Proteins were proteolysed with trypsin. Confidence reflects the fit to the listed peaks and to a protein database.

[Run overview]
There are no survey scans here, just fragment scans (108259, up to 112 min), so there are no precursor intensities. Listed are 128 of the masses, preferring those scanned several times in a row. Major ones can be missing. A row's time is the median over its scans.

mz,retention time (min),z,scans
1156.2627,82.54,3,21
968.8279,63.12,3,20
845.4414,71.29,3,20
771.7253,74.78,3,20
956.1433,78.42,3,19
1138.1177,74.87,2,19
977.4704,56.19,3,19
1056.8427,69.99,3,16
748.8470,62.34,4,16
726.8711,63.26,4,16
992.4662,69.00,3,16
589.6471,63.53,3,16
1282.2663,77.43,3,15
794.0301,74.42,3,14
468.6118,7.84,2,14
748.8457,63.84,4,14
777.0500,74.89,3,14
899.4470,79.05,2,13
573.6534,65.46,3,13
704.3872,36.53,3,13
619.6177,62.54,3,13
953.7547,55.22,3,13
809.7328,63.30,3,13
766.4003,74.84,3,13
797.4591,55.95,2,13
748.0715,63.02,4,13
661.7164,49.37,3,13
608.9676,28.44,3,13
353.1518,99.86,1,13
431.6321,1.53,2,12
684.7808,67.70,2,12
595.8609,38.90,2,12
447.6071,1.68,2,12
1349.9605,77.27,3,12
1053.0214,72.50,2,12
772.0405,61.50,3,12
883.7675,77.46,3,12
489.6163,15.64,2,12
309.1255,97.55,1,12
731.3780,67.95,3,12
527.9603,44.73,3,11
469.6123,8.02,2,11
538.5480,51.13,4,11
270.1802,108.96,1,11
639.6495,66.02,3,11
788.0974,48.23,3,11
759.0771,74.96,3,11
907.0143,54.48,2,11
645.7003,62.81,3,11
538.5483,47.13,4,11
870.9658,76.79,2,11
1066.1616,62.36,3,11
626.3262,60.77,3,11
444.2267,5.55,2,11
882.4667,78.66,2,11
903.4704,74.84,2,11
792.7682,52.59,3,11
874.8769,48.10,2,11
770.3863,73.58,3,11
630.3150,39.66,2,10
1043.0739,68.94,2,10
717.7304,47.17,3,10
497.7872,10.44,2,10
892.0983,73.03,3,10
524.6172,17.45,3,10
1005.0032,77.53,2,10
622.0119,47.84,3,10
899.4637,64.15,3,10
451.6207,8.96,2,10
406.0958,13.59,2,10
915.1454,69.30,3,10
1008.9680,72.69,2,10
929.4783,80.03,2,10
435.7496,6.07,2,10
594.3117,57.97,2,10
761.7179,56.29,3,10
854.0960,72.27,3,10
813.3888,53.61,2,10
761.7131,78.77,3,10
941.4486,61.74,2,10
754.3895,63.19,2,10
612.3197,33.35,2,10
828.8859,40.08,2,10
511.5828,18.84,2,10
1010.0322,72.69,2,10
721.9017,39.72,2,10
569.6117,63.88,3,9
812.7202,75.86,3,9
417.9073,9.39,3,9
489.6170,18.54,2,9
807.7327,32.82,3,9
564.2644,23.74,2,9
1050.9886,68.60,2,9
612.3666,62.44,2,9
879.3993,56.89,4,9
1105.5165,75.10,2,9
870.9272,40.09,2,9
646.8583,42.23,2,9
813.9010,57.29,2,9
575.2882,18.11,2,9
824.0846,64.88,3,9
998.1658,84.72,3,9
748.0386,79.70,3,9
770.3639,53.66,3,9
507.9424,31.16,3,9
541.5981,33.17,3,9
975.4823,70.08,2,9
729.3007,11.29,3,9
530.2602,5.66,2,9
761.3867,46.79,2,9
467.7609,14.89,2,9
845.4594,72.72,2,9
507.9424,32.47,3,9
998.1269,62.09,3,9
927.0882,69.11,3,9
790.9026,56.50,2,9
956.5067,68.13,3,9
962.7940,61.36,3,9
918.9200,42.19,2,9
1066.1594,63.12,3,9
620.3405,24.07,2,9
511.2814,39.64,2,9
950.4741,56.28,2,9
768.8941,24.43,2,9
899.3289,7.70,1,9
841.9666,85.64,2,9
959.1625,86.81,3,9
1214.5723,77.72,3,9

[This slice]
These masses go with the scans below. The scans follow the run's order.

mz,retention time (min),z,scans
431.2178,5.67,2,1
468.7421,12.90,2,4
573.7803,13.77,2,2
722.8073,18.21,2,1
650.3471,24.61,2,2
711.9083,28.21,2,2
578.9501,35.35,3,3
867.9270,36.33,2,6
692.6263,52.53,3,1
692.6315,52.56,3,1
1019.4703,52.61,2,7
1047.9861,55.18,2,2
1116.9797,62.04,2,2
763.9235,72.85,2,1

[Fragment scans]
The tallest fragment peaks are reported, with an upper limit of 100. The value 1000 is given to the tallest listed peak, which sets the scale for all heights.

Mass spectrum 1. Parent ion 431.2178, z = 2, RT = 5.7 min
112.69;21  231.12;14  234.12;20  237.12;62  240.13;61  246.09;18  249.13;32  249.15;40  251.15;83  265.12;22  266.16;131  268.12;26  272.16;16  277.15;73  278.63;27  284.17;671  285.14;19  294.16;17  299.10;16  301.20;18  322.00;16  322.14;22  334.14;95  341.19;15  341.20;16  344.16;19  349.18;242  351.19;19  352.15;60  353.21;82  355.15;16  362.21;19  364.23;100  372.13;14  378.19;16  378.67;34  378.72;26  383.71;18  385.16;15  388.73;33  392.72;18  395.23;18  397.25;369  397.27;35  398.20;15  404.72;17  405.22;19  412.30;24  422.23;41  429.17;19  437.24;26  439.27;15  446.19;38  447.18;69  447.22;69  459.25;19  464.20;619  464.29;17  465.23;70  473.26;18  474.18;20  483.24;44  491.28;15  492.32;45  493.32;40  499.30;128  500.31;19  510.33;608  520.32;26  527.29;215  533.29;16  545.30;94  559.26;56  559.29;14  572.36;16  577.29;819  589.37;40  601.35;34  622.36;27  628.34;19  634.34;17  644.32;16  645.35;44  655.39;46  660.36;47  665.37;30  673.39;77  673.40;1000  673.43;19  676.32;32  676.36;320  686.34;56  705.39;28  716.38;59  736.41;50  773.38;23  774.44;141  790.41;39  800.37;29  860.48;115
Peptide matches:
  ANVLDSSR, medium, 75%
Peak annotations:
577.29 → y5
464.20 → y4
676.36 → y6
349.18 → y3
447.18 → y4-NH3
790.41 → y7
446.19 → y4-H2O
268.12 → b3-NH3
773.38 → y7-NH3
559.29 → y5-H2O
Another precursor seems to contribute: STYLIHK [z=2] - b3 352.15, y3 397.25, b4 465.23, y4 510.33, y5 673.40, y6 774.44

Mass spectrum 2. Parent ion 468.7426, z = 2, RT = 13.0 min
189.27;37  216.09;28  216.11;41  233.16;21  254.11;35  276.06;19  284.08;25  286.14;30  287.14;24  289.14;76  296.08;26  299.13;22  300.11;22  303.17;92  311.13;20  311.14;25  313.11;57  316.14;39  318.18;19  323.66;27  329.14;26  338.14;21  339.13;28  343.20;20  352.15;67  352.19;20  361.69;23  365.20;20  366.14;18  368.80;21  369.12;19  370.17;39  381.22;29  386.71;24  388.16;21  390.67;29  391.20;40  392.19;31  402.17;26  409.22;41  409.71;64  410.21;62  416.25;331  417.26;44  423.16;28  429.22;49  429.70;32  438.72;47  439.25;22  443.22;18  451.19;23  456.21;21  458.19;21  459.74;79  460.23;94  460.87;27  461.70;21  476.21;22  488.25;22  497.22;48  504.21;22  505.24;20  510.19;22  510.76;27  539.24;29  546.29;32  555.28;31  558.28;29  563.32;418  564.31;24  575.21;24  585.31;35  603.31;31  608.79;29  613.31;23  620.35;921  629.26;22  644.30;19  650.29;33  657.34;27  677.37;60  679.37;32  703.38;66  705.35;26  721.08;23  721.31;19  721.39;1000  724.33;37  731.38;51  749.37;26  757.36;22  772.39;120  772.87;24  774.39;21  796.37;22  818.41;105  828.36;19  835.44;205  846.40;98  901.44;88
Peptide matches:
  TNTGFLQR, high, 99%
Peak annotations:
721.39 → y6
620.35 → y5
563.32 → y4
416.25 → y3
835.44 → y7
818.41 → y7-NH3
460.23 → p-NH3^2+
303.17 → y2
459.74 → p-H2O^2+
703.38 → y6-H2O
409.71 → y7-NH3^2+
409.22 → y7-H2O^2+
546.29 → y4-NH3
603.31 → y5-NH3
286.14 → y2-NH3
216.09 → b2
300.11 → b3-NH3
504.21 → b5-NH3
299.13 → b3-H2O
352.19 → y6-H2O^2+
318.18 → GFL internal

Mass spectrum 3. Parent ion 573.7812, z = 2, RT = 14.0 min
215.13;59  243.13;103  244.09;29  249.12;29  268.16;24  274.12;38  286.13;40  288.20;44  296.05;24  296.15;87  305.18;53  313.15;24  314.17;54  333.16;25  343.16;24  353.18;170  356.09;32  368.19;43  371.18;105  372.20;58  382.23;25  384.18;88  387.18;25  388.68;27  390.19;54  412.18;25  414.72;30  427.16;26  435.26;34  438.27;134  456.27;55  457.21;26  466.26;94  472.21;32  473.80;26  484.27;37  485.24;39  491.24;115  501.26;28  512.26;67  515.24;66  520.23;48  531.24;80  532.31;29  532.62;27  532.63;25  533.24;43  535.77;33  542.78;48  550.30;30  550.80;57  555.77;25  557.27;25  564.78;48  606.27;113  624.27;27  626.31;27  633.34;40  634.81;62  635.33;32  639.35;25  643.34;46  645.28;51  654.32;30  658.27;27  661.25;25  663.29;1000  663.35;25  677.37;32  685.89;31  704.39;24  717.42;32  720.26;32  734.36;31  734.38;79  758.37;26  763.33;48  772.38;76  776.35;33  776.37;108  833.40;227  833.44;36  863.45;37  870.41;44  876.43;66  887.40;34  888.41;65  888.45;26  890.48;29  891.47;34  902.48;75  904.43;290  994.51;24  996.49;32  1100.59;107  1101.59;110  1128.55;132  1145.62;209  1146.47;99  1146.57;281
Peptide matches:
  ELAGIGDTKEN, high, 99%
Peak annotations:
663.29 → y6
904.43 → y9
833.40 → y8
353.18 → b4-H2O
491.24 → y4
606.27 → y5
776.37 → y7
371.18 → b4
243.13 → b2
466.26 → b5-H2O
296.15 → b3-H2O
456.27 → a5
314.17 → b3
390.19 → y3
645.28 → y6-H2O
564.78 → p-H2O^2+
484.27 → b5
887.40 → y9-NH3
996.49 → b10-H2O
244.09 → y2-H2O
388.68 → y7^2+
758.37 → y7-H2O
343.16 → GIGD internal

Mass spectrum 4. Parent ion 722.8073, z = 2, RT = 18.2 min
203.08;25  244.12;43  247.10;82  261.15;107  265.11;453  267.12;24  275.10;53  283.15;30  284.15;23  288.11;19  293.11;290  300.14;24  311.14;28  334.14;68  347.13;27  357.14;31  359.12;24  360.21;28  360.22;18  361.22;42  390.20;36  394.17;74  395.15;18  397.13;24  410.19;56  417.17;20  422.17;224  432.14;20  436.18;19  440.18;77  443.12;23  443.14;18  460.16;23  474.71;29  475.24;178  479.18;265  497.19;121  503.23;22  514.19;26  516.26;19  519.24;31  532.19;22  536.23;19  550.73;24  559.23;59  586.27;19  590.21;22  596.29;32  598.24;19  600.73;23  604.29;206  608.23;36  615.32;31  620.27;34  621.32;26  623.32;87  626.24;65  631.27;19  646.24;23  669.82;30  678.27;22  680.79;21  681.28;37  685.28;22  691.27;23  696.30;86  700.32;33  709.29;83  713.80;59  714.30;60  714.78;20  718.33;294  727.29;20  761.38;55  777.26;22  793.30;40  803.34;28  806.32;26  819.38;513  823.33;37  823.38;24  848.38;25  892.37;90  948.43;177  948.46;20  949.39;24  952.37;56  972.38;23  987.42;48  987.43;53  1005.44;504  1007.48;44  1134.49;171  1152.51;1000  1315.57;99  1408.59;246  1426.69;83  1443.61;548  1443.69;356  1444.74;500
Peptide matches:
  EYFGETNEDVNK, high, 99%
Peak annotations:
1152.51 → y10
819.38 → y7
1005.44 → y9
265.11 → a2
718.33 → y6
422.17 → b3-H2O
604.29 → y5
475.24 → y4
948.43 → y8
1134.49 → y10-H2O
497.19 → b4
261.15 → y2
1315.57 → y11
440.18 → b3
334.14 → FGE internal
626.24 → b5
714.30 → p-NH3^2+
713.80 → p-H2O^2+
410.19 → y7^2+
987.43 → y9-H2O
244.12 → y2-NH3
823.33 → b7-H2O
608.23 → b5-H2O
700.32 → y6-H2O
474.71 → y8^2+
311.14 → YF internal
359.12 → NED internal
460.16 → TNED internal
727.29 → b6
586.27 → y5-H2O
360.22 → y3

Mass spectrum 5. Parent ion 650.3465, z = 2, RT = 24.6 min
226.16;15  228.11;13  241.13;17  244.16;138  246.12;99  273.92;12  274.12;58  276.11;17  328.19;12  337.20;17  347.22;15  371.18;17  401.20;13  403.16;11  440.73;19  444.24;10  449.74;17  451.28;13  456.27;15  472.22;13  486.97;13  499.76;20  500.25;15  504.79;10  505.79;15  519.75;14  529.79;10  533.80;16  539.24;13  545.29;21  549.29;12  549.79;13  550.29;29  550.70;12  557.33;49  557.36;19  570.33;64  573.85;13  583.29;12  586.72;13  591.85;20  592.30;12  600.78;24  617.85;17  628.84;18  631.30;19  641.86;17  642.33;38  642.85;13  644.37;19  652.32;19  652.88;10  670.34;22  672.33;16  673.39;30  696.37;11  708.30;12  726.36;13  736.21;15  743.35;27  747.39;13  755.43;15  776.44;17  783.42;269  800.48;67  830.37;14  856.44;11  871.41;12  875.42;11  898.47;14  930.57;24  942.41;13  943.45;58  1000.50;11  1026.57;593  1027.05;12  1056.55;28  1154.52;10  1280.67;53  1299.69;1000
Peptide matches:
  C(+57.02)LPEKDSLLPK, high, 99%
Peak annotations:
1299.69 → p
1026.57 → y9
244.16 → y2
246.12 → a2
800.48 → y7
570.33 → y10^2+
274.12 → b2
943.45 → b8
1056.55 → b9
743.35 → b6
557.36 → y5
371.18 → b3
226.16 → y2-H2O
456.27 → y8-H2O^2+
830.37 → b7
472.22 → b8^2+
328.19 → y6-NH3^2+
444.24 → KDSL internal
504.79 → y9-H2O^2+

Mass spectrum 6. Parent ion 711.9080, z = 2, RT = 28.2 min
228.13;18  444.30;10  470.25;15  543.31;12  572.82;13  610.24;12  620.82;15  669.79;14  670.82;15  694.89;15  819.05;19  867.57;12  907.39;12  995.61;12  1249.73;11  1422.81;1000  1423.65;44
Peptide matches:
  NLEAGANPIVLRR, fairly high, 90%
Peak annotations:
995.61 → y9
867.57 → y7
444.30 → y3

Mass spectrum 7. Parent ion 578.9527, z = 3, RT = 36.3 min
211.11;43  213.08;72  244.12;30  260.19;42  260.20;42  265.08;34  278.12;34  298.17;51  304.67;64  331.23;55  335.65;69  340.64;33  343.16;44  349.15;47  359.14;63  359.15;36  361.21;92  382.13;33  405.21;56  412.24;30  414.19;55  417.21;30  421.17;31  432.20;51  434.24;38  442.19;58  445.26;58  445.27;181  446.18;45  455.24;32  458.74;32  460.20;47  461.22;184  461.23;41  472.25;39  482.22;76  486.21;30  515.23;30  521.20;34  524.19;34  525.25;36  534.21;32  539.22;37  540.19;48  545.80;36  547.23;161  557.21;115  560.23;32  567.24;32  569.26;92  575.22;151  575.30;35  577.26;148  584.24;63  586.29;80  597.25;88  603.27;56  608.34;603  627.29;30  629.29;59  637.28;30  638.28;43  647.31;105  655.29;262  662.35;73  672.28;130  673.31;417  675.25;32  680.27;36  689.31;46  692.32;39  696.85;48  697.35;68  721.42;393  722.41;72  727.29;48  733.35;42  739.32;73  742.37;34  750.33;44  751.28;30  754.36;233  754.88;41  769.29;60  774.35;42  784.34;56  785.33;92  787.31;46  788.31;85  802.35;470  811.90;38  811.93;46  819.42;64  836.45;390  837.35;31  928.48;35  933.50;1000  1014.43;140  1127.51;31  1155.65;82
Peptide matches:
  NLDKDSEPDIYNAIK, high, 99%
Peak annotations:
933.50 → y8
608.34 → y5
802.35 → b7
673.31 → b6
721.42 → y6
836.45 → y7
754.36 → y13^2+
445.27 → y4
1014.43 → b9
361.21 → y6^2+
569.26 → b5-NH3
785.33 → b7-NH3
586.29 → b5
213.08 → PD internal
304.67 → y5^2+
819.42 → y7-NH3
603.27 → PDIYN internal
784.34 → b7-H2O
331.23 → y3
696.85 → y12^2+
460.20 → KDSE internal
343.16 → b3
211.11 → b2-NH3
260.20 → y2
359.15 → DKD internal
575.30 → y10^2+
458.74 → y8-NH3^2+
1127.51 → b10
637.28 → b11-NH3^2+

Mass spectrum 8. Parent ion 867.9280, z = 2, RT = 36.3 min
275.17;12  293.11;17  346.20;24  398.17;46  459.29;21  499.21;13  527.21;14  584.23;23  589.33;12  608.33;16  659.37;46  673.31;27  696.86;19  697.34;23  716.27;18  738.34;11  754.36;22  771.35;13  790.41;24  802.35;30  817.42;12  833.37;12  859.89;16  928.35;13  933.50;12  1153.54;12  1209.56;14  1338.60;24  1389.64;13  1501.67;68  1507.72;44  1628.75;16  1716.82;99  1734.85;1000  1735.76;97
The same neutral mass as scan 7, at another charge and at about the same time. Shared peaks include scan 7's b6, b7, y8, y12^2+ and y13^2+.
Peptide matches:
  NLDKDSEPDIYNAIK, fairly high, 85%
Peak annotations:
1734.85 → p
1507.72 → y13
802.35 → b7
673.31 → b6
754.36 → y13^2+
696.86 → y12^2+
499.21 → b9-NH3^2+
933.50 → y8
738.34 → b13^2+

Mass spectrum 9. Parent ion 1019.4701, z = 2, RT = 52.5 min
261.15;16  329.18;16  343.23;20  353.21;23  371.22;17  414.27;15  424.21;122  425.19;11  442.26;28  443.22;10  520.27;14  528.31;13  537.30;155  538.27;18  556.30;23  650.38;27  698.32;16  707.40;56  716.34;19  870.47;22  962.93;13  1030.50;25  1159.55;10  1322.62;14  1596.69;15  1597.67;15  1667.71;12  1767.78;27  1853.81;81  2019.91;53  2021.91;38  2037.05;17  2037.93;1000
Peptide matches:
  IASVANC(+57.02)YEC(+57.02)YGIIYNK, high, 99%
Peak annotations:
2037.93 → p
537.30 → y4
424.21 → y3
1853.81 → y15
707.40 → y6
442.26 → b5
650.38 → y5
1030.50 → y8
353.21 → b4-H2O
556.30 → b6
870.47 → y7
343.23 → a4
716.34 → b7
371.22 → b4
261.15 → y2
698.32 → b7-H2O
1596.69 → y12
1597.67 → b14-NH3
414.27 → a5
1322.62 → y10
520.27 → y4-NH3
528.31 → a6
962.93 → y16^2+
1667.71 → y13
1159.55 → y9

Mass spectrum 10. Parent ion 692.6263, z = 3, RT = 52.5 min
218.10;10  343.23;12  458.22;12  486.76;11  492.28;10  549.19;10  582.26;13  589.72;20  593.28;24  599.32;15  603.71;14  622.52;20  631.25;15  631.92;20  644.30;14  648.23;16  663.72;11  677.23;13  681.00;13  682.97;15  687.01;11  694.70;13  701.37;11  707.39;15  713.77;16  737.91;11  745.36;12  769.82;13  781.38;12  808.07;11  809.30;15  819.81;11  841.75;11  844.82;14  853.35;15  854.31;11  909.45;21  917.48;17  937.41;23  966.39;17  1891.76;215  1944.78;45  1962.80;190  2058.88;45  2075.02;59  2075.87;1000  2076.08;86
Peptide matches: none found

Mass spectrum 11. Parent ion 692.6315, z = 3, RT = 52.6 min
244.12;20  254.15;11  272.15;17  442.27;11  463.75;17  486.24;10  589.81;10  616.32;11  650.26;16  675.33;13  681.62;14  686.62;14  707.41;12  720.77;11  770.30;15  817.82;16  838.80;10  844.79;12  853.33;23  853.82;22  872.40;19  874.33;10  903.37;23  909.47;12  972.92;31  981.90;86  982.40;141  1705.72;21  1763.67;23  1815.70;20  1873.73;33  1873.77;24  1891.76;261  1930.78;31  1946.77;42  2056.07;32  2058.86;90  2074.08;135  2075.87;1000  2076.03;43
Peptide matches:
  IASVANC(+57.02)YEC(+57.02)YGIIYNK, carrying a potassium ion in place of a proton (+37.956 Da) at an undetermined site, low, 40%
Peak annotations:
2075.87 → p
1891.76 → y15
982.40 → y16^2+ isotope
981.90 → y16^2+
1873.73 → y15-H2O
853.33 → y13^2+
244.12 → y2-NH3
817.82 → y12^2+
686.62 → p-H2O^3+
707.41 → y6
254.15 → b3-H2O
442.27 → b5

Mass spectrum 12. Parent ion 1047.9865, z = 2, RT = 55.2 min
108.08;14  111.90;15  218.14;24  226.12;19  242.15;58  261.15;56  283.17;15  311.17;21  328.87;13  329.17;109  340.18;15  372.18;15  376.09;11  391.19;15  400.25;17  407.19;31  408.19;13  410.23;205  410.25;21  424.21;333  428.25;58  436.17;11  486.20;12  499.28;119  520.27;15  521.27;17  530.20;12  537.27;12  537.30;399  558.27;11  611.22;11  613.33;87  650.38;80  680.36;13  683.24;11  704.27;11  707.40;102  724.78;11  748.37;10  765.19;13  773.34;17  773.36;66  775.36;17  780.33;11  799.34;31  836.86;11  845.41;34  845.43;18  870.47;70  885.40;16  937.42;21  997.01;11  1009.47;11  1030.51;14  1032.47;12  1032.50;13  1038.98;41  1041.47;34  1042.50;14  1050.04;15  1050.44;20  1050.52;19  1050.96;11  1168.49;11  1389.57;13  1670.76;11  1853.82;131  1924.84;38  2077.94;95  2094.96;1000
Relative to scan 9, this peptide measures about 57.03 Da heavier. Recurring here: that scan's y2, y3, y4, y5, y6, y7, y8 and y15. Shifted by that mass: that scan's b4 to 428.25, b5 to 499.28, b6 to 613.33, b7 to 773.36.
Peptide matches:
  (+57.02)-IASVANC(+57.02)YEC(+57.02)YGIIYNK, fairly high, 90%
Peak annotations:
537.30 → y4
424.21 → y3
410.23 → b4-H2O
1853.82 → y15
499.28 → b5
329.17 → b3
707.40 → y6
613.33 → b6
650.38 → y5
870.47 → y7
773.36 → b7
242.15 → b2
428.25 → b4
261.15 → y2
1038.98 → p-H2O^2+
1924.84 → y16
407.19 → y3-NH3
311.17 → b3-H2O
372.18 → SVAN internal
391.19 → IYN internal
520.27 → y4-NH3
1030.51 → y8

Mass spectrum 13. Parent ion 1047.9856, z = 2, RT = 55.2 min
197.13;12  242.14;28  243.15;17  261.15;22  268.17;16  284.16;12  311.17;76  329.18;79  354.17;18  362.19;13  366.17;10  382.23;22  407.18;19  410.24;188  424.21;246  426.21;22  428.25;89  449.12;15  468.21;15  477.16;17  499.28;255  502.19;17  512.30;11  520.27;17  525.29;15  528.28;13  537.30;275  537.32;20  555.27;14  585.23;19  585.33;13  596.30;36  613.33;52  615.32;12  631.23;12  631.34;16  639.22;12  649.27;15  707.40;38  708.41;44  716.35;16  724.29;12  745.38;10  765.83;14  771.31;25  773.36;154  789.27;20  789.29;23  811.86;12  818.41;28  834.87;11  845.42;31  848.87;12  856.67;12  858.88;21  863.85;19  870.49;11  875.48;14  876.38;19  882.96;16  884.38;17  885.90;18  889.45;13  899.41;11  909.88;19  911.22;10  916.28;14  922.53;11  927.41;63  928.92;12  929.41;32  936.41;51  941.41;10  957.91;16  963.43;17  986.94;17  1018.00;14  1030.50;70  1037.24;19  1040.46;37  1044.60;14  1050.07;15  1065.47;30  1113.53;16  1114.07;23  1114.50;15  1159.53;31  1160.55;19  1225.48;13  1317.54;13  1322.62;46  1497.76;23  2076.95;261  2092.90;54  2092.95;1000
Same precursor as scan 12 and at about the same time. Recurring here: that scan's b6, b7, y2, y3, y4, y6, y7 and y8.
Peptide matches:
  (+57.02)-IASVANC(+57.02)YEC(+57.02)YGIIYNK, medium, 75%
Peak annotations:
537.30 → y4
499.28 → b5
424.21 → y3
410.24 → b4-H2O
773.36 → b7
428.25 → b4
329.18 → b3
311.17 → b3-H2O
1030.50 → y8
927.41 → y15^2+
613.33 → b6
936.41 → b8
1322.62 → y10
707.40 → y6
596.30 → b6-NH3
1159.53 → y9
1065.47 → b9
242.14 → b2
261.15 → y2
407.18 → y3-NH3
520.27 → y4-NH3
585.33 → a6
1225.48 → b10
870.49 → y7

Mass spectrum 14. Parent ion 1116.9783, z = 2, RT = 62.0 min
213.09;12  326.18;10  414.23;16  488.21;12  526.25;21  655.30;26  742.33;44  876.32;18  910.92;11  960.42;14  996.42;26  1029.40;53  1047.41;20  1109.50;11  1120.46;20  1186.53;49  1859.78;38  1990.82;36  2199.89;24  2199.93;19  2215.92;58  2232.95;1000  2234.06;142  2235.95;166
Peptide matches:
  ELMNGC(+57.02)DNLAPEFSEEAIGH, fairly high, 90%
Peak annotations:
2232.95 → p
1029.40 → b9-H2O
1186.53 → y11
742.33 → y7
1859.78 → y17
1990.82 → y18
655.30 → y6
526.25 → y5
1047.41 → b9
488.21 → b4
326.18 → y3

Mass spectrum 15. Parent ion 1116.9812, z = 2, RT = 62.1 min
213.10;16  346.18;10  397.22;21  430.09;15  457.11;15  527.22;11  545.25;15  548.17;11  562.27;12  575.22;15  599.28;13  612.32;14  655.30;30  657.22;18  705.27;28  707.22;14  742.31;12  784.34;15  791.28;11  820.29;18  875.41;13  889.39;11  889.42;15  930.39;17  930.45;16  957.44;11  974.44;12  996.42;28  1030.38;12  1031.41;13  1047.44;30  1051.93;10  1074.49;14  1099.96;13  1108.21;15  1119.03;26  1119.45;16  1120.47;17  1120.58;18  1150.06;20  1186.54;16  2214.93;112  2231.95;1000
The same precursor as scan 14 and at about the same time. Recurring here: scan 14's b9, y6 and y11.
Peptide matches:
  ELMNGC(+57.02)DNLAPEFSEEAIGH, fairly high, 90%
Peak annotations:
655.30 → y6
1047.44 → b9
705.27 → b6
397.22 → y4
820.29 → b7
930.39 → y17^2+
213.10 → y2
1186.54 → y11
545.25 → b5
889.42 → y8
1030.38 → b9-NH3
346.18 → a3

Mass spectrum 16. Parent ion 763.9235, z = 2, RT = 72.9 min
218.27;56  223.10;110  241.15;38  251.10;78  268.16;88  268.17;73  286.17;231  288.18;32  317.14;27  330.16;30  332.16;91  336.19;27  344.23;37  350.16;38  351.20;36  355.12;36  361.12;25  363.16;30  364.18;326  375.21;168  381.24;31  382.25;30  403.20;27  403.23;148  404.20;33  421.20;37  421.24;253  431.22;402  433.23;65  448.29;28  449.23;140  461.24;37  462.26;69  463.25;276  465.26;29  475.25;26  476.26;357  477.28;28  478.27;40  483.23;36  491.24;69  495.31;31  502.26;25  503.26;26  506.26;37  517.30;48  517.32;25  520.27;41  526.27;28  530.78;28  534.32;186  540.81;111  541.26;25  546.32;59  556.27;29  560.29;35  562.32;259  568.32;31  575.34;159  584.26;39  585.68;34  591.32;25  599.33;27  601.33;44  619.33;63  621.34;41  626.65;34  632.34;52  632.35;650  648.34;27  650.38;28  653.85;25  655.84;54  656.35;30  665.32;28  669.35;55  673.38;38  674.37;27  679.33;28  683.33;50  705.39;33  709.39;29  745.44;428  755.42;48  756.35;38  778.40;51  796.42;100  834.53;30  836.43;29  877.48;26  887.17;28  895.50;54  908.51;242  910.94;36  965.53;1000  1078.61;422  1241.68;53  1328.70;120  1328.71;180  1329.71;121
Peptide matches:
  VVSYLGYLGVTLDK, high, 99%
Peak annotations:
965.53 → y9
632.35 → y6
745.44 → y7
1078.61 → y10
431.22 → b4-H2O
463.25 → VSYL internal
562.32 → b5
908.51 → y8
286.17 → b3
534.32 → a5
575.34 → y5
449.23 → b4
1329.71 → y12 isotope
1328.70 → y12
268.17 → b3-H2O
655.84 → y12-H2O^2+
895.50 → b8
1241.68 → y11
755.42 → p-NH3^2+
601.33 → b6-H2O
621.34 → y11^2+
705.39 → y13-H2O^2+
656.35 → y12-NH3^2+
877.48 → b8-H2O

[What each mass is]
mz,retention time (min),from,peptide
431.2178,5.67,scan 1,ANVLDSSR (uncertain)
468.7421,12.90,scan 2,TNTGFLQR
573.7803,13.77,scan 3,ELAGIGDTKEN
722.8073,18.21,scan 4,EYFGETNEDVNK
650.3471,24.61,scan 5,C(+57.02)LPEKDSLLPK
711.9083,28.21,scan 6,NLEAGANPIVLRR
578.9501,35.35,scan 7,NLDKDSEPDIYNAIK
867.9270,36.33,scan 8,NLDKDSEPDIYNAIK
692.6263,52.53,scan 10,unknown
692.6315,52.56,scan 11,IASVANC(+57.02)YEC(+57.02)YGIIYNK with a potassium ion in place of a proton (+37.956 Da) (unlocalised) (only a guess)
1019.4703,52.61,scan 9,IASVANC(+57.02)YEC(+57.02)YGIIYNK
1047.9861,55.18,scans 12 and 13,(+57.02)-IASVANC(+57.02)YEC(+57.02)YGIIYNK
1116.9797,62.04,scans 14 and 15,ELMNGC(+57.02)DNLAPEFSEEAIGH
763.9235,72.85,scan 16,VVSYLGYLGVTLDK